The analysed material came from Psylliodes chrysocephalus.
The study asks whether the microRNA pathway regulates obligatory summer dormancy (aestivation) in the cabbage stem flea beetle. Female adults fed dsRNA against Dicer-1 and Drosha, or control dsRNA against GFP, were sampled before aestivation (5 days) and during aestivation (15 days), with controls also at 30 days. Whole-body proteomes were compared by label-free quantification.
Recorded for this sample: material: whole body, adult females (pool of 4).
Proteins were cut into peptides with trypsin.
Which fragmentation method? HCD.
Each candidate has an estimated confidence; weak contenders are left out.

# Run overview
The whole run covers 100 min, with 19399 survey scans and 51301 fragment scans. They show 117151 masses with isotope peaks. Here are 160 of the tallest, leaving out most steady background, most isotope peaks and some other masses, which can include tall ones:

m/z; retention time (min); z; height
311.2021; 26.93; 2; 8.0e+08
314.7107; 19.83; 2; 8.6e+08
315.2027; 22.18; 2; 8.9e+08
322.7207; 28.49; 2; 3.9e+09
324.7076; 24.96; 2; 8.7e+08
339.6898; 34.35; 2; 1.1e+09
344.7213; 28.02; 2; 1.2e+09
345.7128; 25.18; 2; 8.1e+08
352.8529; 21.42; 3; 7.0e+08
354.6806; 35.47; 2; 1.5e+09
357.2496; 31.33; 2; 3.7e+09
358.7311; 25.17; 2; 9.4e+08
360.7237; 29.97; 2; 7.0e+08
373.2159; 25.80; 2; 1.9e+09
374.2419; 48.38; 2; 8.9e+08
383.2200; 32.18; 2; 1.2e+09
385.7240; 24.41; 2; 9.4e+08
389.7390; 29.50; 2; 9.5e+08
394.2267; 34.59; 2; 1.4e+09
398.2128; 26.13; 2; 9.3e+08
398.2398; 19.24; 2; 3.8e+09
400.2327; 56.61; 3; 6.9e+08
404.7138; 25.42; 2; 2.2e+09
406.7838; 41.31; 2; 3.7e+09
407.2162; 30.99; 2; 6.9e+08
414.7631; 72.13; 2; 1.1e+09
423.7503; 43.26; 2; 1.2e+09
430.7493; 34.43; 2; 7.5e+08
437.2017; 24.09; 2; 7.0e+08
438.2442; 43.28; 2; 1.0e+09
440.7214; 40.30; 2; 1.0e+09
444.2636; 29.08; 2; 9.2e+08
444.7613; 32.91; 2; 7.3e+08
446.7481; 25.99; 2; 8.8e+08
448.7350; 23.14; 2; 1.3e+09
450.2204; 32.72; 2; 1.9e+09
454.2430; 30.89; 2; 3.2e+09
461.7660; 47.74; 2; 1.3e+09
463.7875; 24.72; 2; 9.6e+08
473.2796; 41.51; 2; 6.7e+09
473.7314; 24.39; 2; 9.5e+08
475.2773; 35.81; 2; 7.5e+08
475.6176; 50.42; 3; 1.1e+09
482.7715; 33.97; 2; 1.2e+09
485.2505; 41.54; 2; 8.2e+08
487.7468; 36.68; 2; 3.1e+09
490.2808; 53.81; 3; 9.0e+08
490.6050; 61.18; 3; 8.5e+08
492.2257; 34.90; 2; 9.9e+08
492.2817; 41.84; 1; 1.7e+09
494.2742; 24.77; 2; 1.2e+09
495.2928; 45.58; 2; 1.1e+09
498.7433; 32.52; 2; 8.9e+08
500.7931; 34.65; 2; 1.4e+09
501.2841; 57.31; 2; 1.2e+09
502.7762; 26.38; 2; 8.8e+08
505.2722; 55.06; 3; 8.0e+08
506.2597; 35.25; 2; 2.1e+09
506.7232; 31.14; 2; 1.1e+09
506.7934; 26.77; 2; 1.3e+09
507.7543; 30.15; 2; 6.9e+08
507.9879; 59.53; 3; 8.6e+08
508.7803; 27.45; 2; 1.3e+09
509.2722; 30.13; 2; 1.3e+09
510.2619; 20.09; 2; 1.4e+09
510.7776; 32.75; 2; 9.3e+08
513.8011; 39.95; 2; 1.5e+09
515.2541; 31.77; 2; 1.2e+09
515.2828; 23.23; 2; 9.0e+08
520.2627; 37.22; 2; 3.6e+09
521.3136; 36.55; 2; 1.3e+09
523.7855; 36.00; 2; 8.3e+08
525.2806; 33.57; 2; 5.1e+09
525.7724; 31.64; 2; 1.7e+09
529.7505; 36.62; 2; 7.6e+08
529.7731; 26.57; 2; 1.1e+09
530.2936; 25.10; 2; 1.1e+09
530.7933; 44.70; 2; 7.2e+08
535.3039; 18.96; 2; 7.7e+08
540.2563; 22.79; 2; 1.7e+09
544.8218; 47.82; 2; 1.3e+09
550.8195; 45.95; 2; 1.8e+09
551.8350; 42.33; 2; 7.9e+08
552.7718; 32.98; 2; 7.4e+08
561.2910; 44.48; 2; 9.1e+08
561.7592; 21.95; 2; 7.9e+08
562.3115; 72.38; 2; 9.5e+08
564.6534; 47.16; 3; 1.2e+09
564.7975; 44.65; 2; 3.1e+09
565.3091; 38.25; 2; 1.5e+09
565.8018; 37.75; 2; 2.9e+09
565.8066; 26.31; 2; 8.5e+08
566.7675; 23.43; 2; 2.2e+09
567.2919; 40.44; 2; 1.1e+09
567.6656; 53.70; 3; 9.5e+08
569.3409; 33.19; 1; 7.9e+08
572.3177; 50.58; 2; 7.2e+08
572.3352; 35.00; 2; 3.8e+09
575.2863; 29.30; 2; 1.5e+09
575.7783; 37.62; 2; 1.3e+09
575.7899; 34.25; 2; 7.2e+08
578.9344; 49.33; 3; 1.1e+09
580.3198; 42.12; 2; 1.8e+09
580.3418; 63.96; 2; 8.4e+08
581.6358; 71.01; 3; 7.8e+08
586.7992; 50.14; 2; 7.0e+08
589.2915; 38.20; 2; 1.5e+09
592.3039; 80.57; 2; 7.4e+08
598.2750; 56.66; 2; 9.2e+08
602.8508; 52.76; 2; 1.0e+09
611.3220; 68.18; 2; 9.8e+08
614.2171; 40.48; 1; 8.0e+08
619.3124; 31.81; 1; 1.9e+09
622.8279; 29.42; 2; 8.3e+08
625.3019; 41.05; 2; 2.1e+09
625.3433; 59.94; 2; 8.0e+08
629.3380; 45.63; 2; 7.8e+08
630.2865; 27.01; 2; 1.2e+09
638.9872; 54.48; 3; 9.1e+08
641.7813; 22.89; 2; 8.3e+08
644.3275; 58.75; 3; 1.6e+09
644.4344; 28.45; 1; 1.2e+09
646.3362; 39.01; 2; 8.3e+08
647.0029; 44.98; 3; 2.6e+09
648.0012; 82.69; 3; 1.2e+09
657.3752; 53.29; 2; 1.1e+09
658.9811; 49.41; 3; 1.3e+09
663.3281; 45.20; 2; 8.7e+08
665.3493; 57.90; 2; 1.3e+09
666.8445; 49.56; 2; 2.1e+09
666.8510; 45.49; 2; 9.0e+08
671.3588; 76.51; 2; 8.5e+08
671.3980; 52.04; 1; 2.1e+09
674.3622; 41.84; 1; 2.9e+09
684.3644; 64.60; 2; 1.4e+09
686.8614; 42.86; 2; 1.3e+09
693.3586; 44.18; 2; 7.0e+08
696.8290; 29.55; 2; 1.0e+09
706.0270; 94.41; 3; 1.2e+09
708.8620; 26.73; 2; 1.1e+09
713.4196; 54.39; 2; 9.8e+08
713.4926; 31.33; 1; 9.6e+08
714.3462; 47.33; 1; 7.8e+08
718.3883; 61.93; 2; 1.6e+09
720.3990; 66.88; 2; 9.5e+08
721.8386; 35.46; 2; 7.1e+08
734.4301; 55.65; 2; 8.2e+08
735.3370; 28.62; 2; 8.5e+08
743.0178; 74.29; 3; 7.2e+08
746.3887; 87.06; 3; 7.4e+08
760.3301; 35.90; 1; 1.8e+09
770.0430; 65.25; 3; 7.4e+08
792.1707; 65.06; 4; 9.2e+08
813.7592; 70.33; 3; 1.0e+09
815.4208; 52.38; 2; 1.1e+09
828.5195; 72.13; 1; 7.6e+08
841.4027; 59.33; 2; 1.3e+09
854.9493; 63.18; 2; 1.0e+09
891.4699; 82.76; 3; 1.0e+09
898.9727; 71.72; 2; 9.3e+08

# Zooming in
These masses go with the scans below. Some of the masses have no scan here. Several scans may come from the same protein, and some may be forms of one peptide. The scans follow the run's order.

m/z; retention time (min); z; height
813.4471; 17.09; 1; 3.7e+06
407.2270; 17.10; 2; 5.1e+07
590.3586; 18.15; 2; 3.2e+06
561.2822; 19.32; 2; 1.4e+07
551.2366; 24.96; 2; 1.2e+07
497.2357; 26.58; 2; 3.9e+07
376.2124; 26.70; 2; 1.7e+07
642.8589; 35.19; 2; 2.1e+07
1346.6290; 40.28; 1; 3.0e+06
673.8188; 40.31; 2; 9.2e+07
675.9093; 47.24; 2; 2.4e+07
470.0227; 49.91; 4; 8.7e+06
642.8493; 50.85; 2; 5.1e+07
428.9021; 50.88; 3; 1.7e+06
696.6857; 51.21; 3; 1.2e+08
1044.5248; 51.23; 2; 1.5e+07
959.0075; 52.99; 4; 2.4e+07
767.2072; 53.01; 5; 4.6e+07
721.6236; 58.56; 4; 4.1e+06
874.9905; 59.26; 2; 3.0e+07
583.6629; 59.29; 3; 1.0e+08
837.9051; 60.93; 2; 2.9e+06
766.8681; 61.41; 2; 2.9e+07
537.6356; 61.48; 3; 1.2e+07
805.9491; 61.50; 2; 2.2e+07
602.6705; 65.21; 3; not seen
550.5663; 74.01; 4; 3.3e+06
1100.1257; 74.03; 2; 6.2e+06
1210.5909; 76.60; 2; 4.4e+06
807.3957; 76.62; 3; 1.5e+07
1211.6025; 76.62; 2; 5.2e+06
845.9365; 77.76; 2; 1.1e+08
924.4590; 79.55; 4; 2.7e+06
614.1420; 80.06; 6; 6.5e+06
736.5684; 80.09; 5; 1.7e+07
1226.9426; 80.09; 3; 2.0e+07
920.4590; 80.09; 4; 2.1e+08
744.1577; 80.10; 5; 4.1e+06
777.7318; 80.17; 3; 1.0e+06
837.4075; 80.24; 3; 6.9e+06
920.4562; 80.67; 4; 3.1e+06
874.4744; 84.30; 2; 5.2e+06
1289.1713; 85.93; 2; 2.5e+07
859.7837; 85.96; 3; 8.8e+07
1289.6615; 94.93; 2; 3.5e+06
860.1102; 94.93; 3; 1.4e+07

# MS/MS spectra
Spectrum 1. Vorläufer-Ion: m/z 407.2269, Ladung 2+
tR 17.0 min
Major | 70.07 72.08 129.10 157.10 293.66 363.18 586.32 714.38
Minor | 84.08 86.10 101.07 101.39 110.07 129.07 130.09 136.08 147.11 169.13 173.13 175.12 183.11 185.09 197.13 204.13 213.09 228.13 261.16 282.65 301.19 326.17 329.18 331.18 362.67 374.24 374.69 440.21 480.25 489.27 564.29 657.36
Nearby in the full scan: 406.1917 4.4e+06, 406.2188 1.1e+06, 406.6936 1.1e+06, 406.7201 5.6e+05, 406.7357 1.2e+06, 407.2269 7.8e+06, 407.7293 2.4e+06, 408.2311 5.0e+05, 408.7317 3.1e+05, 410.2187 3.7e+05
Peak identities:
147.11: y1 +K
261.16: y2 +N
374.24: y3 +L
489.27: y4 +D
586.32: y5 +P
293.66: y5²⁺
657.36: y6 +A
329.18: y6²⁺
714.38: y7 +G
157.10: b2 +VG
228.13: b3 +A
440.21: b5 +PD
130.09: y1-NH3
129.10: a2
101.07: int GA-CO
129.07: int GA
185.09: int PD-CO
213.09: int PD
326.17: int PDL
70.07: P immonium
72.08: V immonium
84.08: K-NH3 immonium
86.10: L/I immonium
Likeliest peptide: VGAPDLNK - near certain
Source protein: acetyl-CoA C-acyltransferase (PSYICH_LOCUS14316, A0A9P0DD85)

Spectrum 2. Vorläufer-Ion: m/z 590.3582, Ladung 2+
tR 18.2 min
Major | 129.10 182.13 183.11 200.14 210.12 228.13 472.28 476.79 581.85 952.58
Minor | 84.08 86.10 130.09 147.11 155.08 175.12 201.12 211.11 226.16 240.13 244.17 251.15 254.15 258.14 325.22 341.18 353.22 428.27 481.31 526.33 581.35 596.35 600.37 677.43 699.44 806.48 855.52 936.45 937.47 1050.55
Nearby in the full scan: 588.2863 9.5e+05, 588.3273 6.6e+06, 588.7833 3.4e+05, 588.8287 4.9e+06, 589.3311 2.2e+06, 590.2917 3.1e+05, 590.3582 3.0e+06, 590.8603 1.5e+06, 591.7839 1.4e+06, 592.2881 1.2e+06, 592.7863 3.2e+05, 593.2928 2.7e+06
Peak identities:
147.11: y1 +K
472.28: y4 +PVE
600.37: y5 +K
699.44: y6 +V
855.52: y8 +GV
428.27: y8²⁺
952.58: y9 +P
476.79: y9²⁺
526.33: y10²⁺ +V
228.13: b2 +QV
129.10: y1-H2O
130.09: y1-NH3
258.14: y2-H2O
210.12: b2-H2O
211.11: b2-NH3
200.14: a2
581.35: precursor-H2O²⁺
581.85: precursor-NH3²⁺
155.08: int PG
226.16: int KP
254.15: int VPG
325.22: int VKP
353.22: int VPGV
481.31: int PGVVK
84.08: K-NH3 immonium
Likeliest peptide: QVPGVVKPVEK - near certain
Source protein: acetyl-CoA C-acyltransferase (PSYICH_LOCUS14316, A0A9P0DD85)

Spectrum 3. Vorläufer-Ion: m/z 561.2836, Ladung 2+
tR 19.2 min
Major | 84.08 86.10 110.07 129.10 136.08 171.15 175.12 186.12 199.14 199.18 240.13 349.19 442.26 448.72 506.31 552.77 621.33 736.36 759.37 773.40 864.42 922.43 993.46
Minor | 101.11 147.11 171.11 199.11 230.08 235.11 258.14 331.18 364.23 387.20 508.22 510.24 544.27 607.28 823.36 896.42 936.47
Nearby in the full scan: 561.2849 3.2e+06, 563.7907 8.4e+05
Peak identities:
175.12: y1 +R
506.31: y4 +FAL
621.33: y5 +D
736.36: y6 +D
864.42: y7 +Q
993.46: y8 +E
258.14: b2 +KE
240.13: b2-H2O
101.11: a1
552.77: precursor-NH3²⁺
84.08: K-NH3 immonium
86.10: L/I immonium
Likeliest peptide: KEQDDFALR - near certain
Source protein: acetyl-CoA C-acyltransferase (PSYICH_LOCUS14316, A0A9P0DD85)

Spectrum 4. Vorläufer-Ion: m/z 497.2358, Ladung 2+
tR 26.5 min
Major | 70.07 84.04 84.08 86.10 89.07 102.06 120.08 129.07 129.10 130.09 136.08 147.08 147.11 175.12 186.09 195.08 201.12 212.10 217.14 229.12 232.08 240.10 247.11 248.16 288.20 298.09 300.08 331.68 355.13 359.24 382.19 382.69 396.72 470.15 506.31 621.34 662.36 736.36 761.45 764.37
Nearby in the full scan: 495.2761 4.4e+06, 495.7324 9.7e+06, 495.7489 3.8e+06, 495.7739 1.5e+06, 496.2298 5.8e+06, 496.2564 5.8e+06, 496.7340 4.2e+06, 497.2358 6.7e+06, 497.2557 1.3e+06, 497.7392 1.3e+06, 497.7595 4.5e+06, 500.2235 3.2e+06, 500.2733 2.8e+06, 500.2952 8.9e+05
Compared with scan 3, this peptide measures about 128.10 Da lighter. Shared peaks include that scan's y1, y4, y5 and y6.
Peak identities:
175.12: y1 +R
288.20: y2 +L
359.24: y3 +A
506.31: y4 +F
621.34: y5 +D
736.36: y6 +D
240.10: b2-H2O
355.13: b3-H2O
470.15: b4-H2O
102.06: a1
84.04: E-H2O immonium
86.10: L/I immonium
120.08: F immonium
Likeliest peptide: EQDDFALR - near certain
Source protein: acetyl-CoA C-acyltransferase (PSYICH_LOCUS14316, A0A9P0DD85)

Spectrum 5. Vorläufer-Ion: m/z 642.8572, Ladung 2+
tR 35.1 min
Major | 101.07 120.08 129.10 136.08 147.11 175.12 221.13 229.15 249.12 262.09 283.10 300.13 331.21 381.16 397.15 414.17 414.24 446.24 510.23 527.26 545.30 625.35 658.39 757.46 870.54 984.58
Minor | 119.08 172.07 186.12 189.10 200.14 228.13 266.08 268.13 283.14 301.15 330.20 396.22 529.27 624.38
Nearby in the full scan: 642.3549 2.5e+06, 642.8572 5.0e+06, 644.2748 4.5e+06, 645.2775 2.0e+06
Peak identities:
175.12: y1 +R
331.21: y3 +GV
446.24: y4 +D
545.30: y5 +V
658.39: y6 +L
757.46: y7 +V
870.54: y8 +I
984.58: y9 +N
172.07: b2 +NG
300.13: b3 +Q
414.17: b4 +N
527.26: b5 +I
283.10: b3-NH3
397.15: b4-NH3
510.23: b5-NH3
200.14: int NI-CO
228.13: int NI
101.07: Q immonium
Likeliest peptide: NGQNIVLVDGVR as its M+1 isotope - near certain
Source protein: acetyl-CoA C-acyltransferase (PSYICH_LOCUS14316, A0A9P0DD85)

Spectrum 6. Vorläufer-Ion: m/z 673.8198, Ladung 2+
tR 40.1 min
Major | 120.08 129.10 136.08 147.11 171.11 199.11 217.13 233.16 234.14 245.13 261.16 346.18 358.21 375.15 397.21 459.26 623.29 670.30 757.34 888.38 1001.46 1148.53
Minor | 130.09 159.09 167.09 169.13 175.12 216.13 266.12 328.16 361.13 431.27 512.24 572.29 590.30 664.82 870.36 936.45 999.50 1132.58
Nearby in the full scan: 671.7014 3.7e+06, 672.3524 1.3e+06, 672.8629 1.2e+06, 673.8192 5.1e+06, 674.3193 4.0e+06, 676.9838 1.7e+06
Peak identities:
147.11: y1 +K
234.14: y2 +S
397.21: y3 +Y
512.24: y4 +D
670.30: y6 +GT
757.34: y7 +S
888.38: y8 +M
1001.46: y9 +L
1148.53: y10 +F
623.29: y11²⁺ +P
199.11: b2 +TP
346.18: b3 +F
459.26: b4 +L
590.30: b5 +M
129.10: y1-H2O
130.09: y1-NH3
216.13: y2-H2O
870.36: y8-H2O
328.16: b3-H2O
572.29: b5-H2O
171.11: a2
431.27: a4
664.82: precursor-H2O²⁺
217.13: int PF-CO
233.16: int FL-CO
245.13: int PF
261.16: int FL
358.21: int PFL
361.13: int SGTD
120.08: F immonium
136.08: Y immonium
Likeliest peptide: TPFLMSGTDYSK - near certain
Source protein: acetyl-CoA C-acyltransferase (PSYICH_LOCUS14316, A0A9P0DD85)

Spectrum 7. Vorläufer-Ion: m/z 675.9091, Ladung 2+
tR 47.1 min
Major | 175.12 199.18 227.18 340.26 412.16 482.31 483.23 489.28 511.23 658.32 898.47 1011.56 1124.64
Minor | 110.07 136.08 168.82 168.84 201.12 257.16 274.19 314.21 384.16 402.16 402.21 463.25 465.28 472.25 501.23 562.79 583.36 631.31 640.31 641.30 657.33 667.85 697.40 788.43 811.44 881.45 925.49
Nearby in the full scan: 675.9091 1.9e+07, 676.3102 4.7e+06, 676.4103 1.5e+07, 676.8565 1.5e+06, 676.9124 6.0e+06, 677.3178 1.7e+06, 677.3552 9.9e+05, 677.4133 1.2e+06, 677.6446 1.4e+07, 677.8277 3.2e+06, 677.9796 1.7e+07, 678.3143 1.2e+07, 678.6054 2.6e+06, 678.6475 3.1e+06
Peak identities:
175.12: y1 +R
482.31: y4 +PPL
583.36: y5 +T
697.40: y6 +N
811.44: y7 +N
898.47: y8 +S
1011.56: y9 +I
1124.64: y10 +I
227.18: b2 +LI
340.26: b3 +I
465.28: y4-NH3
881.45: y8-NH3
199.18: a2
201.12: int IS
314.21: int IIS
Likeliest peptide: LIIISNNTPPLR - near certain
Source protein: Large ribosomal subunit protein eL30 (PSYICH_LOCUS120, A0A9P0G3Q3)

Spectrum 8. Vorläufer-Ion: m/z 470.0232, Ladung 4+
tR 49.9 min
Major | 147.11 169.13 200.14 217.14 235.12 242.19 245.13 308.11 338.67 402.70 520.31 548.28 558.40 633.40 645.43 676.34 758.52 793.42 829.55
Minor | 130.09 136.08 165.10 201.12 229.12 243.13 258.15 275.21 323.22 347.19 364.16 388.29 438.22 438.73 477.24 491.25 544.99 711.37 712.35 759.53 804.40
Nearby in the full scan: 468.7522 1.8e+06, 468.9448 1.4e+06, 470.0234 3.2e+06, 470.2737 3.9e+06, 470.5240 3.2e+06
Peak identities:
147.11: y1 +K
275.21: y2 +K
388.29: y3 +L
558.40: y5 +GI
645.43: y6 +S
323.22: y6²⁺
758.52: y7 +L
829.55: y8 +A
544.99: y15³⁺
245.13: b2 +LM
130.09: y1-NH3
793.42: b15-NH3²⁺
217.14: a2
201.12: int LS
235.12: int PH
242.19: int LK
243.13: int EL
258.15: int LSG
364.16: int PHE
477.24: int PHEL
548.28: int PHELA
676.34: int PHELAQ
Likeliest peptide: LMPHELAQQALSGILKK - near certain
Source protein: acetyl-CoA C-acyltransferase (PSYICH_LOCUS14316, A0A9P0DD85)

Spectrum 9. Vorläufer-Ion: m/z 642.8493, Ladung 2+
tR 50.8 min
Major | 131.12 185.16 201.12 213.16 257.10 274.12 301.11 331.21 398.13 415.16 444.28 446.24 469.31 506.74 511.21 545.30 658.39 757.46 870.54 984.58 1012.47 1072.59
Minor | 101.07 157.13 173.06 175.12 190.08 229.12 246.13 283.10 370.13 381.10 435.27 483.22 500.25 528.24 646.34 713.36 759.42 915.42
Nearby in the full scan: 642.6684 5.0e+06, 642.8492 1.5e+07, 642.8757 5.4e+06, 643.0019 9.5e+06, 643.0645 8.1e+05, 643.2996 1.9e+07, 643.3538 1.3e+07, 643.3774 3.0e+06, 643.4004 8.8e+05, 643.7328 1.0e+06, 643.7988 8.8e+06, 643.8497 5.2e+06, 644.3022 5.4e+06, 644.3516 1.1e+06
Peak identities:
175.12: y1 +R
331.21: y3 +GV
446.24: y4 +D
545.30: y5 +V
658.39: y6 +L
757.46: y7 +V
870.54: y8 +I
984.58: y9 +N
173.06: b2 +N[Deamidated]G
301.11: b3 +Q
415.16: b4 +N
528.24: b5 +I
283.10: b3-H2O
398.13: b4-NH3
511.21: b5-NH3
500.25: a5
185.16: int IV-CO
213.16: int IV
101.07: Q immonium
Likeliest peptide: N[Deamidated]GQNIVLVDGVR - very likely
Source protein: acetyl-CoA C-acyltransferase (PSYICH_LOCUS14316, A0A9P0DD85)

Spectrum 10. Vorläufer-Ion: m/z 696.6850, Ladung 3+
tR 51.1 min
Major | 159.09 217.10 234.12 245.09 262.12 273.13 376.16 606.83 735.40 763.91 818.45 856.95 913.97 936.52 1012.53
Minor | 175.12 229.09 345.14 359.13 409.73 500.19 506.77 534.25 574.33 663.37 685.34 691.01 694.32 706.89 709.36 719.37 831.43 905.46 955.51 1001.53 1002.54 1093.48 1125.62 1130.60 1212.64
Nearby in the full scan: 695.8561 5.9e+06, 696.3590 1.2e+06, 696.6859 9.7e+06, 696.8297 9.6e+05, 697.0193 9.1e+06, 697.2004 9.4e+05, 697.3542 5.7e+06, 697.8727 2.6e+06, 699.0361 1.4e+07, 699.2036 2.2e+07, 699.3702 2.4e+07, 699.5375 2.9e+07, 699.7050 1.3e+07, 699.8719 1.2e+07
Peak identities:
175.12: y1 +R
574.33: y6
818.45: y8 +PF
409.73: y8²⁺
955.51: y9 +H
1012.53: y10 +G
506.77: y10²⁺
1125.62: y11 +I
1212.64: y12 +S
606.83: y12²⁺
663.37: y13²⁺ +L
706.89: y14²⁺ +S
735.40: y15²⁺ +G
763.91: y16²⁺ +G
856.95: y17²⁺ +W
913.97: y18²⁺ +N
262.12: b2 +FN
376.16: b3 +N
905.46: y18-NH3²⁺
245.09: b2-NH3
359.13: b3-NH3
234.12: a2
691.01: precursor-NH3³⁺
229.09: int NN
159.09: W immonium
Likeliest peptide: FNNWGGSLSIGHPFAATGVR - near certain
Source protein: acetyl-CoA C-acyltransferase (PSYICH_LOCUS14316, A0A9P0DD85)

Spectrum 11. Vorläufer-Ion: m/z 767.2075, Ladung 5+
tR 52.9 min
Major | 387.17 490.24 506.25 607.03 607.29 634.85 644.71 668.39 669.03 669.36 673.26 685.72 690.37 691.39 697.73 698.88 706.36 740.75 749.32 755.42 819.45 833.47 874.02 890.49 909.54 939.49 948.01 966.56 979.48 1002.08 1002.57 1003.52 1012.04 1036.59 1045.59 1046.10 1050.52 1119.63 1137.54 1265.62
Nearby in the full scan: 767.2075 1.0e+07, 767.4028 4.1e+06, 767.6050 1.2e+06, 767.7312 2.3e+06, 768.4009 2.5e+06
Peak identities:
506.25: y4
607.29: y5 +T
706.36: y6 +V
819.45: y7 +I
979.48: y8 +C[Carbamidomethyl]
490.24: y8²⁺
1050.52: y9 +A
1137.54: y10 +S
1265.62: y12 +GA
874.02: b17²⁺
909.54: b18²⁺ +A
966.56: b19²⁺ +N
644.71: b19³⁺
1002.08: b20²⁺ +A
668.39: b20³⁺
1045.59: b21²⁺ +S
1036.59: b21-H2O²⁺
1002.57: b20²⁺+i
1046.10: b21²⁺+i
Likeliest peptide: LASLKPAFIKPHGTITAANASFLTDGASAC[Carbamidomethyl]IVTTEEK as its M+1 isotope - very likely
Source protein: acetyl-CoA C-acyltransferase (PSYICH_LOCUS14316, A0A9P0DD85)

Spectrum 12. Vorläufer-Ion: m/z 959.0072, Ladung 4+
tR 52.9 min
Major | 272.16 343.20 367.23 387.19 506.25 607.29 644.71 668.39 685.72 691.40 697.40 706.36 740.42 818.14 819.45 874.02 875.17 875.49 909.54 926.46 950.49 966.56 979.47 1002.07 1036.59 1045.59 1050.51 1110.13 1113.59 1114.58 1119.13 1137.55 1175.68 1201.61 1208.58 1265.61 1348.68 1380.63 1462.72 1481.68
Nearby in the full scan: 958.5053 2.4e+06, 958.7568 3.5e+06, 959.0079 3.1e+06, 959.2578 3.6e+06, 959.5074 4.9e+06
Peak identities:
506.25: y4
607.29: y5 +T
706.36: y6 +V
819.45: y7 +I
979.47: y8 +C[Carbamidomethyl]
1050.51: y9 +A
1137.55: y10 +S
1208.58: y11 +A
1265.61: y12 +G
1380.63: y13 +D
1481.68: y14 +T
272.16: b3 +LAS
874.02: b17²⁺
909.54: b18²⁺ +A
966.56: b19²⁺ +N
644.71: b19³⁺
1002.07: b20²⁺ +A
668.39: b20³⁺
1045.59: b21²⁺ +S
697.40: b21³⁺
1119.13: b22²⁺ +F
1175.68: b23²⁺ +L
387.19: y3-H2O
367.23: b4-H2O
1036.59: b21-H2O²⁺
1110.13: b22-H2O²⁺
Likeliest peptide: LASLKPAFIKPHGTITAANASFLTDGASAC[Carbamidomethyl]IVTTEEK as its M+2 isotope - near certain
Source protein: acetyl-CoA C-acyltransferase (PSYICH_LOCUS14316, A0A9P0DD85)

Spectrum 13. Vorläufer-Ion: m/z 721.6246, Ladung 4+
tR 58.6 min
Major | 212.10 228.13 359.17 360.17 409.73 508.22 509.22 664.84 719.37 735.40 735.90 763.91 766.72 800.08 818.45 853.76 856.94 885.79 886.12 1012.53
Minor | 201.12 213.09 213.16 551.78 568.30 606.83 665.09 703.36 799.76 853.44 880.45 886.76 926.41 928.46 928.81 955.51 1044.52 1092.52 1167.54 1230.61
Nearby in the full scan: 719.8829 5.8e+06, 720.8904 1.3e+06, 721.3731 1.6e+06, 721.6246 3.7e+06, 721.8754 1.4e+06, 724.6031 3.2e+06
Peak identities:
818.45: y8
409.73: y8²⁺
955.51: y9 +H
1012.53: y10 +G
606.83: y12²⁺ +SI
735.40: y15²⁺ +GSL
763.91: y16²⁺ +G
856.94: y17²⁺ +W
1044.52: y20²⁺ +FNN
853.44: y24³⁺
885.79: y25³⁺ +P
928.46: y27³⁺ +GA
228.13: b3 +VGA
735.90: y15²⁺+i
886.12: y25³⁺+i
Likeliest peptide: VGAPDLNKFNNWGGSLSIGHPFAATGVR as its M+1 isotope - very likely
Source protein: acetyl-CoA C-acyltransferase (PSYICH_LOCUS14316, A0A9P0DD85)

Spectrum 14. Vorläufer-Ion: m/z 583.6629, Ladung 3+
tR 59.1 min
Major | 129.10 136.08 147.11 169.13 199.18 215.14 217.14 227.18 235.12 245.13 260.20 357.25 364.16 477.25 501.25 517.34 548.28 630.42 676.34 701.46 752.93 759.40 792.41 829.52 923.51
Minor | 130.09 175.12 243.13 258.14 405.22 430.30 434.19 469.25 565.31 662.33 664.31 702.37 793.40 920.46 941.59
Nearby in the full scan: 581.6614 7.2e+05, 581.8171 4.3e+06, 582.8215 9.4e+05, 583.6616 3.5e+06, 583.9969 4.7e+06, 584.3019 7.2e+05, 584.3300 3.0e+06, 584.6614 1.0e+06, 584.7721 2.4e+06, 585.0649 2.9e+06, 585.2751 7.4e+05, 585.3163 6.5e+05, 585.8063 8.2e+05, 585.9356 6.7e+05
Against scan 8, this peptide measures about 128.10 Da lighter. Recurring here: scan 8's b2 and y1. Shifted by that mass: that scan's y3 to 260.20 (y2 here), y5 to 430.30 (y4 here), y6 to 517.34 (y5 here), y7 to 630.42 (y6 here), y8 to 701.46 (y7 here).
Peak identities:
147.11: y1 +K
260.20: y2 +L
430.30: y4 +GI
517.34: y5 +S
630.42: y6 +L
701.46: y7 +A
829.52: y8 +Q
752.93: y14²⁺
245.13: b2 +LM
792.41: b7
920.46: b8 +Q
129.10: y1-H2O
130.09: y1-NH3
217.14: a2
199.18: int IL-CO
215.14: int EL-CO
227.18: int IL
235.12: int PH
243.13: int EL
258.14: int LSG
364.16: int PHE
477.25: int PHEL
548.28: int PHELA
676.34: int PHELAQ
Likeliest peptide: LMPHELAQQALSGILK - near certain
Source protein: acetyl-CoA C-acyltransferase (PSYICH_LOCUS14316, A0A9P0DD85)

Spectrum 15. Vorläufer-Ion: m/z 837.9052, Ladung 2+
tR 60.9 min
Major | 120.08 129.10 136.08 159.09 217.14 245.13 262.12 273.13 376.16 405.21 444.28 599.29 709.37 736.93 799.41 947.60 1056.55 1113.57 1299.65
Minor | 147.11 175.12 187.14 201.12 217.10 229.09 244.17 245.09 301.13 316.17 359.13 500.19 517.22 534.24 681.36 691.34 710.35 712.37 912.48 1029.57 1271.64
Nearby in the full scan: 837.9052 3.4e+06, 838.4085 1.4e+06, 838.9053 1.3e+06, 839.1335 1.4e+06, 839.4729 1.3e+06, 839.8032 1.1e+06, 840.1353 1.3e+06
Compared with scan 10, this peptide measures about 413.24 Da lighter. The peaks in common include scan 10's b2 and b3. Shifted by that mass: that scan's y8 to 405.21 (y4 here), y10 to 599.29 (y6 here), y12 to 799.41 (y8 here).
Peak identities:
405.21: y4
599.29: y6 +GH
799.41: y8 +SI
1056.55: y11 +GSL
1113.57: y12 +G
1299.65: y13 +W
262.12: b2 +FN
376.16: b3 +N
245.09: b2-NH3
359.13: b3-NH3
201.12: int SL
217.14: int PF-CO
229.09: int NN
245.13: int PF
273.13: int NW-CO
301.13: int NW
316.17: int PFA
120.08: F immonium
159.09: W immonium
Likeliest peptide: FNNWGGSLSIGHPFAA - near certain
Source protein: acetyl-CoA C-acyltransferase (PSYICH_LOCUS14316, A0A9P0DD85)

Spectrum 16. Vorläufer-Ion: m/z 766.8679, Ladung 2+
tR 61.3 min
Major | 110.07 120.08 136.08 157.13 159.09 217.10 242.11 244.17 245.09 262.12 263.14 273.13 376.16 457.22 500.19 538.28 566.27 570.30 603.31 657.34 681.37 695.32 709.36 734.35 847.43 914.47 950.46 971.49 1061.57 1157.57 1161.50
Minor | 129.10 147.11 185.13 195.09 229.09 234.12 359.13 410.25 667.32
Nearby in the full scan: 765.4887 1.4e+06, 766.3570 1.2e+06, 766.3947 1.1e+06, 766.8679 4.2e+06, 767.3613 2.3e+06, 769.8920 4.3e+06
Compared with scan 15, this peptide measures about 142.07 Da lighter. Shared peaks include that scan's b2 and b3. Moved by the same mass: that scan's y4 to 263.14 (y2 here), y6 to 457.22 (y4 here), y8 to 657.34 (y6 here), y11 to 914.47 (y9 here), y12 to 971.49 (y10 here).
Peak identities:
263.14: y2 +PF
457.22: y4 +GH
570.30: y5 +I
657.34: y6 +S
914.47: y9 +GSL
971.49: y10 +G
1157.57: y11 +W
262.12: b2 +FN
376.16: b3 +N
245.09: b2-NH3
359.13: b3-NH3
234.12: a2
195.09: int GH
229.09: int NN
110.07: H immonium
120.08: F immonium
159.09: W immonium
Likeliest peptide: FNNWGGSLSIGHPF - near certain
Source protein: acetyl-CoA C-acyltransferase (PSYICH_LOCUS14316, A0A9P0DD85)

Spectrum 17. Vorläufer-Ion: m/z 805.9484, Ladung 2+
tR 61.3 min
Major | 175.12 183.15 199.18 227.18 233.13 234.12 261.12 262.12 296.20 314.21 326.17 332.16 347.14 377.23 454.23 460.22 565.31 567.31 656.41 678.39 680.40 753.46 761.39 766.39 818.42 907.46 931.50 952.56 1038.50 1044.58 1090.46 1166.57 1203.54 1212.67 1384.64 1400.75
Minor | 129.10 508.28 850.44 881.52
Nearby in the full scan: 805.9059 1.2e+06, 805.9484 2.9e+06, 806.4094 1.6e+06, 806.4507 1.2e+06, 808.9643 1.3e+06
Peak identities:
175.12: y1 +R
761.39: y7
818.42: y8 +G
931.50: y9 +L
1044.58: y10 +L
1400.75: y13 +DQL
326.17: b3 +PID
454.23: b4 +Q
567.31: b5 +L
680.40: b6 +L
183.15: a2
332.16: int PAY
Likeliest peptide: PIDQLLLGPAYGTPR - near certain
Source protein: acetyl-CoA C-acyltransferase (PSYICH_LOCUS14316, A0A9P0DD85)

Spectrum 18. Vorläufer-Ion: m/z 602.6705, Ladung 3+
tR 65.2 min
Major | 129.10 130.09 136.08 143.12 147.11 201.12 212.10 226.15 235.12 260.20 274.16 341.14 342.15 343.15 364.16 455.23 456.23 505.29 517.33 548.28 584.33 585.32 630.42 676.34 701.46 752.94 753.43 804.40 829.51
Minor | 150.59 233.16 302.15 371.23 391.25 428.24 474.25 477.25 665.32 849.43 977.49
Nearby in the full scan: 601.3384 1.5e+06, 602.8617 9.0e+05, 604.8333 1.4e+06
Compared with scan 14, this peptide measures about 57.02 Da heavier. Shared peaks include scan 14's y1, y2, y5, y6, y7, y8 and y14²⁺. Shifted by that mass: that scan's b2 to 302.15, b7 to 849.43, b8 to 977.49.
Peak identities:
147.11: y1 +K
260.20: y2 +L
517.33: y5 +SGI
630.42: y6 +L
701.46: y7 +A
829.51: y8 +Q
752.94: y14²⁺
302.15: b2 +[Carbamidomethyl]-LM
849.43: b7
977.49: b8 +Q
129.10: y1-H2O
130.09: y1-NH3
143.12: a1
274.16: a2
364.16: int PHE
371.23: int LSGI
477.25: int PHEL
548.28: int PHELA
676.34: int PHELAQ
Likeliest peptide: [Carbamidomethyl]-LMPHELAQQALSGILK - likely
Source protein: acetyl-CoA C-acyltransferase (PSYICH_LOCUS14316, A0A9P0DD85), if the peptide is right

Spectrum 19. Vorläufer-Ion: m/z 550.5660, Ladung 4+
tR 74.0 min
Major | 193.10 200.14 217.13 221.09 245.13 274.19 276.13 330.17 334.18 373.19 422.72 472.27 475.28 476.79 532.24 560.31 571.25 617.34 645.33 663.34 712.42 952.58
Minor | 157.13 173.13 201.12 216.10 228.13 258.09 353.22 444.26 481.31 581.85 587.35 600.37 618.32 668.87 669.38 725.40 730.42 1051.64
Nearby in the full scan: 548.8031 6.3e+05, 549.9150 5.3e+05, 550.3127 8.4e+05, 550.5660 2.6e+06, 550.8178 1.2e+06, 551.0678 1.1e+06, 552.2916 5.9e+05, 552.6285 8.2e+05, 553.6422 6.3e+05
Against scan 2, the neutral mass is about 1019.53 Da heavier. Shared peaks include that scan's y4, y5, y9 and y9²⁺.
Peak identities:
472.27: y4
600.37: y5 +K
952.58: y9
476.79: y9²⁺
1051.64: y10 +V
712.42: y13²⁺ +PFQ
475.28: y13³⁺
221.09: b2 +GY
334.18: b3 +L
663.34: b6 +TDI
581.85: y11-NH3²⁺
532.24: b5-H2O
645.33: b6-H2O
193.10: a2
200.14: int QV-CO
217.13: int PF-CO
228.13: int QV
245.13: int PF
276.13: int FQ
330.17: int LTD
353.22: int VPGV
373.19: int PFQ
481.31: int PGVVK
Likeliest peptide: GYLTDIIPFQVPGVVKPVEK - very likely
Source protein: acetyl-CoA C-acyltransferase (PSYICH_LOCUS14316, A0A9P0DD85)

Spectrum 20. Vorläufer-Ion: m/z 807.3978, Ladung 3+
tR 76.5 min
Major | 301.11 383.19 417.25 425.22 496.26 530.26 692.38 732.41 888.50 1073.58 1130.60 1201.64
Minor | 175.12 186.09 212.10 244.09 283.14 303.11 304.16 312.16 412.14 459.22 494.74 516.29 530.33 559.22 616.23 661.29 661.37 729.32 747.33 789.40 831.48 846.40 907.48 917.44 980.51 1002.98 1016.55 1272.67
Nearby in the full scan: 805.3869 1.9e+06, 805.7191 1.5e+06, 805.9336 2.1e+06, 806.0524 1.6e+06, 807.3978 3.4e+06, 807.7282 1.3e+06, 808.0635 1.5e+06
Peak identities:
175.12: y1 +R
304.16: y2 +E
417.25: y3 +L
530.33: y4 +I
661.37: y5 +M
732.41: y6 +A
831.48: y7 +V
888.50: y8 +G
1016.55: y9 +Q
1073.58: y10 +G
1130.60: y11 +G
1201.64: y12 +A
1272.67: y13 +A
747.33: b7
846.40: b8 +V
917.44: b9 +A
412.14: b4-H2O
559.22: b5-H2O
729.32: b7-H2O
186.09: int GQ
301.11: int DGQ
303.11: int AAC[Carbamidomethyl]
Likeliest peptide: EDGQFGLVAAC[Carbamidomethyl]AAGGQGVAMILER - near certain
Source protein: acetyl-CoA C-acyltransferase (PSYICH_LOCUS14316, A0A9P0DD85)

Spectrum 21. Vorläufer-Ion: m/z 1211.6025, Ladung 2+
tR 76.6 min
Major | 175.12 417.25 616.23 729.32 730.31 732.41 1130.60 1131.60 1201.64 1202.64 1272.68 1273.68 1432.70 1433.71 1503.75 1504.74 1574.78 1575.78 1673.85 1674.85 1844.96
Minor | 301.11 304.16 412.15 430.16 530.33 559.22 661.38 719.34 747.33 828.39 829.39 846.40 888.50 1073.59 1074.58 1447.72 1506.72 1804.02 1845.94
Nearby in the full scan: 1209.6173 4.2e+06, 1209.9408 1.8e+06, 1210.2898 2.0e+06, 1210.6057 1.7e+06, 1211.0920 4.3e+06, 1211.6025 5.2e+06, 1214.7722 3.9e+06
Peak identities:
175.12: y1 +R
304.16: y2 +E
417.25: y3 +L
530.33: y4 +I
661.38: y5 +M
732.41: y6 +A
888.50: y8 +GV
1073.59: y10 +GQ
1130.60: y11 +G
1201.64: y12 +A
1272.68: y13 +A
1432.70: y14 +C[Carbamidomethyl]
1503.75: y15 +A
1574.78: y16 +A
1673.85: y17 +V
430.16: b4
747.33: b7 +FGL
846.40: b8 +V
412.15: b4-H2O
559.22: b5-H2O
616.23: b6-H2O
729.32: b7-H2O
730.31: b7-NH3
828.39: b8-H2O
719.34: a7
301.11: int DGQ
829.39: b8-H2O+i
1074.58: y10+i
1131.60: y11+i
1202.64: y12+i
1273.68: y13+i
1433.71: y14+i
1504.74: y15+i
1575.78: y16+i
1674.85: y17+i
Likeliest peptide: EDGQFGLVAAC[Carbamidomethyl]AAGGQGVAMILER as its M+2 isotope - very likely
Source protein: acetyl-CoA C-acyltransferase (PSYICH_LOCUS14316, A0A9P0DD85)

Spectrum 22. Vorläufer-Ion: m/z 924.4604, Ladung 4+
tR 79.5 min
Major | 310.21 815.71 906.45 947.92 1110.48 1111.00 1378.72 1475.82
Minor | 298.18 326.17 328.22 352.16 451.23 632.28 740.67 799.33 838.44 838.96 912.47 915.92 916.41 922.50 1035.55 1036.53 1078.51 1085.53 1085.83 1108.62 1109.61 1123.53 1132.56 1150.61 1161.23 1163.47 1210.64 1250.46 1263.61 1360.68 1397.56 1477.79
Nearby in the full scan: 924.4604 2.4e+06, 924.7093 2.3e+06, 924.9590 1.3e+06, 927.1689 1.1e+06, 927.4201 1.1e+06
Peak identities:
1163.47: y11
1397.56: y13 +FS
799.33: y15²⁺ +AE
947.92: y18²⁺ +PSI
632.28: y18³⁺
1110.48: y21²⁺ +PDL
740.67: y21³⁺
328.22: b3 +LTL
1475.82: b13
310.21: b3-H2O
298.18: int LPS
326.17: int PDL
Likeliest peptide: LTLLSTIRPDFFAPDLPSIAEFSSGETM[Oxidation]GHSADR - toss-up
Source protein: acetyl-CoA C-acyltransferase (PSYICH_LOCUS14316, A0A9P0DD85), if the peptide is right

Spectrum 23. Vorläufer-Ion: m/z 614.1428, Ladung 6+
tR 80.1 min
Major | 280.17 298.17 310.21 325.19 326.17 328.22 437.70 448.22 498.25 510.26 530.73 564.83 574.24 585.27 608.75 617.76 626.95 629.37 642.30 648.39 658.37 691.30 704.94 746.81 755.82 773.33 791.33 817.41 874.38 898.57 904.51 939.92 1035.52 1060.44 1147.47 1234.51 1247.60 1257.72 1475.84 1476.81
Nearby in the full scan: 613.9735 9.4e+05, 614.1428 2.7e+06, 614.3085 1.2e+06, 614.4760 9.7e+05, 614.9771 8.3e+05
Peak identities:
448.22: y4
585.27: y5 +H
642.30: y6 +G
773.33: y7 +M
874.38: y8 +T
437.70: y8²⁺
1060.44: y10 +GE
530.73: y10²⁺
1147.47: y11 +S
574.24: y11²⁺
1234.51: y12 +S
617.76: y12²⁺
691.30: y13²⁺ +F
755.82: y14²⁺ +E
791.33: y15²⁺ +A
939.92: y18²⁺ +PSI
626.95: y18³⁺
328.22: b3 +LTL
898.57: b8
1257.72: b11 +PDF
629.37: b11²⁺
1475.84: b13 +FA
608.75: y12-H2O²⁺
746.81: y14-H2O²⁺
310.21: b3-H2O
280.17: int LPS-H2O
298.17: int LPS
326.17: int PDL
498.25: int PSIAE
510.26: int PDLPS
Likeliest peptide: LTLLSTIRPDFFAPDLPSIAEFSSGETMGHSADR as its M+1 isotope - very likely
Source protein: acetyl-CoA C-acyltransferase (PSYICH_LOCUS14316, A0A9P0DD85)

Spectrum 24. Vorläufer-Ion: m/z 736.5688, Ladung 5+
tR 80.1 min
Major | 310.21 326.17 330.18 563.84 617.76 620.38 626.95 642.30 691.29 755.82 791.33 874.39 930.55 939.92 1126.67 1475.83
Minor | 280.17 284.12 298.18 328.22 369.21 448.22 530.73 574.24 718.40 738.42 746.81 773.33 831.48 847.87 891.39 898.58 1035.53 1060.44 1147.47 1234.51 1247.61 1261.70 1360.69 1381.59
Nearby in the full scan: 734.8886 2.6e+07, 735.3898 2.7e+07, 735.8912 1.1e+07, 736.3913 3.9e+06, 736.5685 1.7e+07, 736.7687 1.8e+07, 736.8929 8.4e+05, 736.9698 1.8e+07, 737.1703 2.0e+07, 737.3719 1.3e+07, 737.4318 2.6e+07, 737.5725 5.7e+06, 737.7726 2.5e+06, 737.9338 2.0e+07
Peak identities:
448.22: y4
642.30: y6 +GH
773.33: y7 +M
874.39: y8 +T
1060.44: y10 +GE
530.73: y10²⁺
1147.47: y11 +S
574.24: y11²⁺
1234.51: y12 +S
617.76: y12²⁺
1381.59: y13 +F
691.29: y13²⁺
755.82: y14²⁺ +E
791.33: y15²⁺ +A
847.87: y16²⁺ +I
891.39: y17²⁺ +S
939.92: y18²⁺ +P
626.95: y18³⁺
328.22: b3 +LTL
898.58: b8
1475.83: b13
738.42: b13²⁺
746.81: y14-H2O²⁺
310.21: b3-H2O
280.17: int LPS-H2O
284.12: int APD
298.18: int LPS
326.17: int PDL
369.21: int PSIA
Likeliest peptide: LTLLSTIRPDFFAPDLPSIAEFSSGETMGHSADR - very likely
Source protein: acetyl-CoA C-acyltransferase (PSYICH_LOCUS14316, A0A9P0DD85)
Likely also present: FSIPVVLLDETLK (2+), giving y6 718.40, y7 831.48, y8 930.55, y10 1126.67

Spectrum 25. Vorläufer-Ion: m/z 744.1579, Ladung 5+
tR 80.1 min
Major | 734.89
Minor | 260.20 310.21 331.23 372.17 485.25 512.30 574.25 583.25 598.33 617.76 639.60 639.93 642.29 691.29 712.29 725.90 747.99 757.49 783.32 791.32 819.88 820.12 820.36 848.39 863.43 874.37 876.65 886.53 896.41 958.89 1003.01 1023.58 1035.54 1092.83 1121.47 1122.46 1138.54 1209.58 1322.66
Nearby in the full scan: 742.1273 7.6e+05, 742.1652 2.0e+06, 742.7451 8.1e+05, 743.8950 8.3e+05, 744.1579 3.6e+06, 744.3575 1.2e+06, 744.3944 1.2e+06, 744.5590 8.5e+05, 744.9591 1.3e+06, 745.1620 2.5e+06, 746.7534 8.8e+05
Peak identities:
642.29: y6
574.25: y11²⁺
617.76: y12²⁺ +S
691.29: y13²⁺ +F
958.89: y18²⁺
639.60: y18³⁺
1121.47: y21²⁺ +PDL
747.99: y21³⁺
1092.83: y30³⁺
310.21: b3-H2O
639.93: y18³⁺+i
Likeliest peptide: LTLLSTIRPDFFAPDLPSIAEFSSGETMGHSADR, carrying a calcium ion in place of two protons (+37.947 Da) at an undetermined site - toss-up
Source protein: acetyl-CoA C-acyltransferase (PSYICH_LOCUS14316, A0A9P0DD85), if the peptide is right

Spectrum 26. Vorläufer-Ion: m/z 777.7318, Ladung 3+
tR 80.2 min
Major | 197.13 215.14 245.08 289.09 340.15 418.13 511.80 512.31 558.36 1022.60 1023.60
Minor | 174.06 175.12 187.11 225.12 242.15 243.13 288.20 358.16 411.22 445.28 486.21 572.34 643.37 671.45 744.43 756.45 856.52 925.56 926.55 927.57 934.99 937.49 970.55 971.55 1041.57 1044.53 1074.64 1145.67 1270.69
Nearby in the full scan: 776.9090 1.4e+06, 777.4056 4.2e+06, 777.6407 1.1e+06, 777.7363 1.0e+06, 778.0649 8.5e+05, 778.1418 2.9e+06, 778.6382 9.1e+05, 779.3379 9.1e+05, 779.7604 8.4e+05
Peak identities:
445.28: y4
558.36: y5 +L
671.45: y6 +I
856.52: y8 +GQ
927.57: y9 +A
1074.64: y10 +F
1145.67: y11 +A
937.49: y16²⁺
1044.53: y18²⁺ +DV
243.13: b2 +EI
358.16: b3 +D
225.12: b2-H2O
340.15: b3-H2O
215.14: a2
Likeliest peptide: EIDVWEFHEAFAGQILANLK as its M+1 isotope - near certain
Source protein: acetyl-CoA C-acyltransferase (PSYICH_LOCUS14316, A0A9P0DD85)

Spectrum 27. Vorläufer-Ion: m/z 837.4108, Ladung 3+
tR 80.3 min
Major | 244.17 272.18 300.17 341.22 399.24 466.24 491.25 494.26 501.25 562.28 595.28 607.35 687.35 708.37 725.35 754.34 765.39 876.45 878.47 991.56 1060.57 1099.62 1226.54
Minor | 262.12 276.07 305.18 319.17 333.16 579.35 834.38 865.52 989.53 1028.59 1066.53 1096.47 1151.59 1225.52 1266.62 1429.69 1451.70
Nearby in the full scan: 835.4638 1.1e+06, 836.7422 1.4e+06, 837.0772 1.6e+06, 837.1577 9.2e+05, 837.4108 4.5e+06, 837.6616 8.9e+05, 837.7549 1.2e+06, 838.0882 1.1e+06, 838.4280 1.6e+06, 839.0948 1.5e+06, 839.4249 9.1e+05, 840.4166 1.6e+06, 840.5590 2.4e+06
Peak identities: no ion series assigned
Likeliest peptide: unidentified
Several fragments fit a peptide of similar m/z: LPPDALPGDLAGQDC[Carbamidomethyl]ILGLEFSGR (3+), giving y3 319.17, y4 466.24, b5 494.26, y5 595.28, b6 607.35, y6 708.37, y7 765.39, b9 876.45, y8 878.47, b10 989.53, y9 991.56, b11 1060.57, y10 1151.59, y11 1266.62, y13 1451.70

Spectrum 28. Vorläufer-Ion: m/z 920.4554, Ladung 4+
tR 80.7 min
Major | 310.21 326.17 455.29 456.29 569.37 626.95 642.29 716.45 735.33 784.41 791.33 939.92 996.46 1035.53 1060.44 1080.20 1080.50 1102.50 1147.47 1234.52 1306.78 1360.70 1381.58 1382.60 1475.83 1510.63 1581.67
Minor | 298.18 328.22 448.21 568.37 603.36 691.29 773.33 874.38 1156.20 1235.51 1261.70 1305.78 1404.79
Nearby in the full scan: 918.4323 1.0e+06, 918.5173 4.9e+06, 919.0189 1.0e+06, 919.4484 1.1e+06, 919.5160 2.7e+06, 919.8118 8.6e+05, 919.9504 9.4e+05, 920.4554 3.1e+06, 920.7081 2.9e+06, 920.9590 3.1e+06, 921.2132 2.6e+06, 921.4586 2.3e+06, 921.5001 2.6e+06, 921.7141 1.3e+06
The same neutral mass as scan 24, in a different charge state. The peaks in common include that scan's y10, y11, y12, y13, y13²⁺, y15²⁺, y18²⁺ and y18³⁺.
Peak identities:
448.21: y4
642.29: y6 +GH
773.33: y7 +M
874.38: y8 +T
1060.44: y10 +GE
1147.47: y11 +S
1234.52: y12 +S
1381.58: y13 +F
691.29: y13²⁺
1510.63: y14 +E
1581.67: y15 +A
791.33: y15²⁺
939.92: y18²⁺ +PSI
626.95: y18³⁺
996.46: y19²⁺ +L
1102.50: y21²⁺ +PD
735.33: y21³⁺
328.22: b3 +LTL
1404.79: b12
1475.83: b13 +A
1382.60: y26-NH3²⁺
310.21: b3-H2O
298.18: int LPS
326.17: int PDL
Likeliest peptide: LTLLSTIRPDFFAPDLPSIAEFSSGETMGHSADR - very likely
Source protein: acetyl-CoA C-acyltransferase (PSYICH_LOCUS14316, A0A9P0DD85)

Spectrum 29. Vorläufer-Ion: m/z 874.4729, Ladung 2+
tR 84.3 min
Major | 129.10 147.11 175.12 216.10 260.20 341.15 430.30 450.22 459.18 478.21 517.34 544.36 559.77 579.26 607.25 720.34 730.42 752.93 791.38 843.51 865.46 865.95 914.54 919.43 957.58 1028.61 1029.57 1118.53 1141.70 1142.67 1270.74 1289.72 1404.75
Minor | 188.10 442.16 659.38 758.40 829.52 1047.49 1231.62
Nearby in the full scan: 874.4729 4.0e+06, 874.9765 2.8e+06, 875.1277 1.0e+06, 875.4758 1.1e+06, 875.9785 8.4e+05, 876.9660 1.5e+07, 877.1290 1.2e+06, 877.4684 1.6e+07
Peak identities: no ion series assigned
Likeliest peptide: no peptide assigned

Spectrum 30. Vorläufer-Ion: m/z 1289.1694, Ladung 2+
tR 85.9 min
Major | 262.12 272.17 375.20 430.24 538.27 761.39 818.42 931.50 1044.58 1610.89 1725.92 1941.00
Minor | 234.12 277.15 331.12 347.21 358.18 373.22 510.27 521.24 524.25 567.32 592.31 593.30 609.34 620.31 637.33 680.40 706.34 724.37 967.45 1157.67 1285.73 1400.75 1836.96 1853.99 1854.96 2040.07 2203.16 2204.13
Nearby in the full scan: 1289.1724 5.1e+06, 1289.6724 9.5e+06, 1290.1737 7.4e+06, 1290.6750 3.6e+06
Relative to scan 17, this peptide measures about 966.44 Da heavier. Shared peaks include that scan's y7, y8, y9, y10 and y13.
Peak identities:
272.17: y2 +PR
373.22: y3 +T
430.24: y4 +G
593.30: y5 +Y
761.39: y7 +PA
818.42: y8 +G
931.50: y9 +L
1044.58: y10 +L
1157.67: y11 +L
1285.73: y12 +Q
1400.75: y13 +D
1610.89: y15 +PI
1725.92: y16 +D
1941.00: y18 +SQ
2040.07: y19 +V
262.12: b2 +NF
375.20: b3 +L
538.27: b4 +Y
637.33: b5 +V
724.37: b6 +S
967.45: b8 +QD
1836.96: y17-NH3
358.18: b3-NH3
521.24: b4-NH3
620.31: b5-NH3
234.12: a2
347.21: a3
510.27: a4
609.34: a5
277.15: int LY
331.12: int SQD
567.32: int PIDQL
680.40: int PIDQLL
Likeliest peptide: NFLYVSQDPIDQLLLGPAYGTPR - near certain
Source protein: acetyl-CoA C-acyltransferase (PSYICH_LOCUS14316, A0A9P0DD85)

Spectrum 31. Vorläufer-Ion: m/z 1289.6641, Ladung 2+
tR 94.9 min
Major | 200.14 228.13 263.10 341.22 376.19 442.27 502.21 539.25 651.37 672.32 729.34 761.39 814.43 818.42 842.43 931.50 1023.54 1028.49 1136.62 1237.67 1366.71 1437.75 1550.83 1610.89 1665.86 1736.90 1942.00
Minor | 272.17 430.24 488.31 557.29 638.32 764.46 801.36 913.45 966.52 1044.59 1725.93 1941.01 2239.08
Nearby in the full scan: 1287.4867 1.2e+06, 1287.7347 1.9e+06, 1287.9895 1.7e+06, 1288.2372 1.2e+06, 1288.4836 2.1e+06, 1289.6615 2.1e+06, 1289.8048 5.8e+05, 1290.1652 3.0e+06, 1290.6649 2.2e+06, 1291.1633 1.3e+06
Compared with scan 30, the neutral mass is about 0.99 Da heavier. Recurring here: that scan's y4, y7, y8, y9, y10, y15, y16 and y18. Shifted by that mass: that scan's b2 to 263.10, b3 to 376.19, b4 to 539.25, b5 to 638.32.
Peak identities:
272.17: y2 +PR
430.24: y4 +GT
761.39: y7 +PAY
818.42: y8 +G
931.50: y9 +L
1044.59: y10 +L
1610.89: y15
1725.93: y16 +D
1941.01: y18 +SQ
263.10: b2 +N[Deamidated]F
376.19: b3 +L
539.25: b4 +Y
638.32: b5 +V
1942.00: y18+i
Likeliest peptide: N[Deamidated]FLYVSQDPIDQLLLGPAYGTPR - very likely
Source protein: acetyl-CoA C-acyltransferase (PSYICH_LOCUS14316, A0A9P0DD85)

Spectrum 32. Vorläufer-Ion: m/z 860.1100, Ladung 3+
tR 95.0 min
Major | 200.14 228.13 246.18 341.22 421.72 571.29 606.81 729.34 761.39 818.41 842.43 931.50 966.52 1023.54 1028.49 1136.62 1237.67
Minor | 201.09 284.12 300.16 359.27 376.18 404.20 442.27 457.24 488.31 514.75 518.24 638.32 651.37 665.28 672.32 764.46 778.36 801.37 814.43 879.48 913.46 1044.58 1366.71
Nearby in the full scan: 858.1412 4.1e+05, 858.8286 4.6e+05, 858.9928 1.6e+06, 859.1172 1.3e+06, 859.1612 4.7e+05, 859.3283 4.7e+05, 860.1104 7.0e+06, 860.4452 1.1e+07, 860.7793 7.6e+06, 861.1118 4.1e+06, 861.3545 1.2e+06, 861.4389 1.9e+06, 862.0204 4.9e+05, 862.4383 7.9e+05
Same neutral mass as scan 31, in a different charge state and at about the same time. Shared peaks include that scan's b3, b5, y7, y8, y9 and y10.
Peak identities:
761.39: y7
818.41: y8 +G
931.50: y9 +L
1044.58: y10 +L
376.18: b3 +N[Deamidated]FL
638.32: b5 +YV
Likeliest peptide: N[Deamidated]FLYVSQDPIDQLLLGPAYGTPR - very likely
Source protein: acetyl-CoA C-acyltransferase (PSYICH_LOCUS14316, A0A9P0DD85)

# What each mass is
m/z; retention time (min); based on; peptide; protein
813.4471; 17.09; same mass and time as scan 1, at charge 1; VGAPDLNK; acetyl-CoA C-acyltransferase (A0A9P0DD85)
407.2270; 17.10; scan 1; VGAPDLNK; acetyl-CoA C-acyltransferase (A0A9P0DD85)
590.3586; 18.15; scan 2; QVPGVVKPVEK; acetyl-CoA C-acyltransferase (A0A9P0DD85)
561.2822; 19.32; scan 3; KEQDDFALR; acetyl-CoA C-acyltransferase (A0A9P0DD85)
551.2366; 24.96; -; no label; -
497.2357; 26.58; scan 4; EQDDFALR; acetyl-CoA C-acyltransferase (A0A9P0DD85)
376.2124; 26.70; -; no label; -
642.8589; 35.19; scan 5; NGQNIVLVDGVR as its M+1 isotope; acetyl-CoA C-acyltransferase (A0A9P0DD85)
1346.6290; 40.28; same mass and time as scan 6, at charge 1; TPFLMSGTDYSK; acetyl-CoA C-acyltransferase (A0A9P0DD85)
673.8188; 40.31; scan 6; TPFLMSGTDYSK; acetyl-CoA C-acyltransferase (A0A9P0DD85)
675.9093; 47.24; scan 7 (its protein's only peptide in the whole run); LIIISNNTPPLR; Large ribosomal subunit protein eL30 (A0A9P0G3Q3) (rests on one peptide)
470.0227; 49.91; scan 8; LMPHELAQQALSGILKK; acetyl-CoA C-acyltransferase (A0A9P0DD85)
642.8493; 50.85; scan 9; N[Deamidated]GQNIVLVDGVR; acetyl-CoA C-acyltransferase (A0A9P0DD85)
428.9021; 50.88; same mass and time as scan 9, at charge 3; N[Deamidated]GQNIVLVDGVR; acetyl-CoA C-acyltransferase (A0A9P0DD85)
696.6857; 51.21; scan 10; FNNWGGSLSIGHPFAATGVR; acetyl-CoA C-acyltransferase (A0A9P0DD85)
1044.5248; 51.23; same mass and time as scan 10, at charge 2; FNNWGGSLSIGHPFAATGVR; acetyl-CoA C-acyltransferase (A0A9P0DD85)
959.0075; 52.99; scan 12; LASLKPAFIKPHGTITAANASFLTDGASAC[Carbamidomethyl]IVTTEEK as its M+2 isotope; acetyl-CoA C-acyltransferase (A0A9P0DD85)
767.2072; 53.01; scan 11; LASLKPAFIKPHGTITAANASFLTDGASAC[Carbamidomethyl]IVTTEEK as its M+1 isotope; acetyl-CoA C-acyltransferase (A0A9P0DD85)
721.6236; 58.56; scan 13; VGAPDLNKFNNWGGSLSIGHPFAATGVR as its M+1 isotope; acetyl-CoA C-acyltransferase (A0A9P0DD85)
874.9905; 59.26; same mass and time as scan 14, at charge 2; LMPHELAQQALSGILK; acetyl-CoA C-acyltransferase (A0A9P0DD85)
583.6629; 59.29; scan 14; LMPHELAQQALSGILK; acetyl-CoA C-acyltransferase (A0A9P0DD85)
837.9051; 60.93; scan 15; FNNWGGSLSIGHPFAA; acetyl-CoA C-acyltransferase (A0A9P0DD85)
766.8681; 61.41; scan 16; FNNWGGSLSIGHPF; acetyl-CoA C-acyltransferase (A0A9P0DD85)
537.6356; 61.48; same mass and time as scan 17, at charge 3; PIDQLLLGPAYGTPR; acetyl-CoA C-acyltransferase (A0A9P0DD85)
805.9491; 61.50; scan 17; PIDQLLLGPAYGTPR; acetyl-CoA C-acyltransferase (A0A9P0DD85)
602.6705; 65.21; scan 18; [Carbamidomethyl]-LMPHELAQQALSGILK (uncertain); acetyl-CoA C-acyltransferase (A0A9P0DD85), if the peptide is right
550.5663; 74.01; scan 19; GYLTDIIPFQVPGVVKPVEK; acetyl-CoA C-acyltransferase (A0A9P0DD85)
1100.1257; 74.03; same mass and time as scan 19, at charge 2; GYLTDIIPFQVPGVVKPVEK; acetyl-CoA C-acyltransferase (A0A9P0DD85)
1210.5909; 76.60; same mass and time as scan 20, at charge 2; EDGQFGLVAAC[Carbamidomethyl]AAGGQGVAMILER; acetyl-CoA C-acyltransferase (A0A9P0DD85)
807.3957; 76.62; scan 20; EDGQFGLVAAC[Carbamidomethyl]AAGGQGVAMILER; acetyl-CoA C-acyltransferase (A0A9P0DD85)
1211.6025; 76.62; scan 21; EDGQFGLVAAC[Carbamidomethyl]AAGGQGVAMILER as its M+2 isotope; acetyl-CoA C-acyltransferase (A0A9P0DD85)
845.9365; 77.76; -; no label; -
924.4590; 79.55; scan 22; LTLLSTIRPDFFAPDLPSIAEFSSGETM[Oxidation]GHSADR (uncertain); acetyl-CoA C-acyltransferase (A0A9P0DD85), if the peptide is right
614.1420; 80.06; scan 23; LTLLSTIRPDFFAPDLPSIAEFSSGETMGHSADR as its M+1 isotope; acetyl-CoA C-acyltransferase (A0A9P0DD85)
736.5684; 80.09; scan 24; LTLLSTIRPDFFAPDLPSIAEFSSGETMGHSADR; acetyl-CoA C-acyltransferase (A0A9P0DD85)
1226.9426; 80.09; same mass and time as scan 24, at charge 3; LTLLSTIRPDFFAPDLPSIAEFSSGETMGHSADR; acetyl-CoA C-acyltransferase (A0A9P0DD85)
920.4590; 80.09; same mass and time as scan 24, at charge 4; LTLLSTIRPDFFAPDLPSIAEFSSGETMGHSADR; acetyl-CoA C-acyltransferase (A0A9P0DD85)
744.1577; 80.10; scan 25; LTLLSTIRPDFFAPDLPSIAEFSSGETMGHSADR and a calcium ion in place of two protons (+37.947 Da), position not fixed by the fragments (only a guess); acetyl-CoA C-acyltransferase (A0A9P0DD85), if the peptide is right
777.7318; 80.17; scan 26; EIDVWEFHEAFAGQILANLK as its M+1 isotope; acetyl-CoA C-acyltransferase (A0A9P0DD85)
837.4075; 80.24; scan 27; no label; -
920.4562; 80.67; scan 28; LTLLSTIRPDFFAPDLPSIAEFSSGETMGHSADR; acetyl-CoA C-acyltransferase (A0A9P0DD85)
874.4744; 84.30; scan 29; no label; -
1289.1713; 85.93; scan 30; NFLYVSQDPIDQLLLGPAYGTPR; acetyl-CoA C-acyltransferase (A0A9P0DD85)
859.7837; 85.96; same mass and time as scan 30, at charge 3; NFLYVSQDPIDQLLLGPAYGTPR; acetyl-CoA C-acyltransferase (A0A9P0DD85)
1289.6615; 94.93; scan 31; N[Deamidated]FLYVSQDPIDQLLLGPAYGTPR; acetyl-CoA C-acyltransferase (A0A9P0DD85)
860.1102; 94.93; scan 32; N[Deamidated]FLYVSQDPIDQLLLGPAYGTPR; acetyl-CoA C-acyltransferase (A0A9P0DD85)

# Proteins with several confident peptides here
- Scans 1, 2, 3, 4, 5, 6, 8, 9, 10, 11, 12, 13, 14, 15, 16, 17, 19, 20, 21, 23, 24, 26, 28, 30, 31 and 32: 19 peptides of acetyl-CoA C-acyltransferase (PSYICH_LOCUS14316, A0A9P0DD85). These scans cover residues 45-85, 191-224, 234-242, 254-273, 285-321, 335-357, 368-387, 405-432 and 444-467 of its 474 residues. Scans 18, 22 and 25 may belong here too.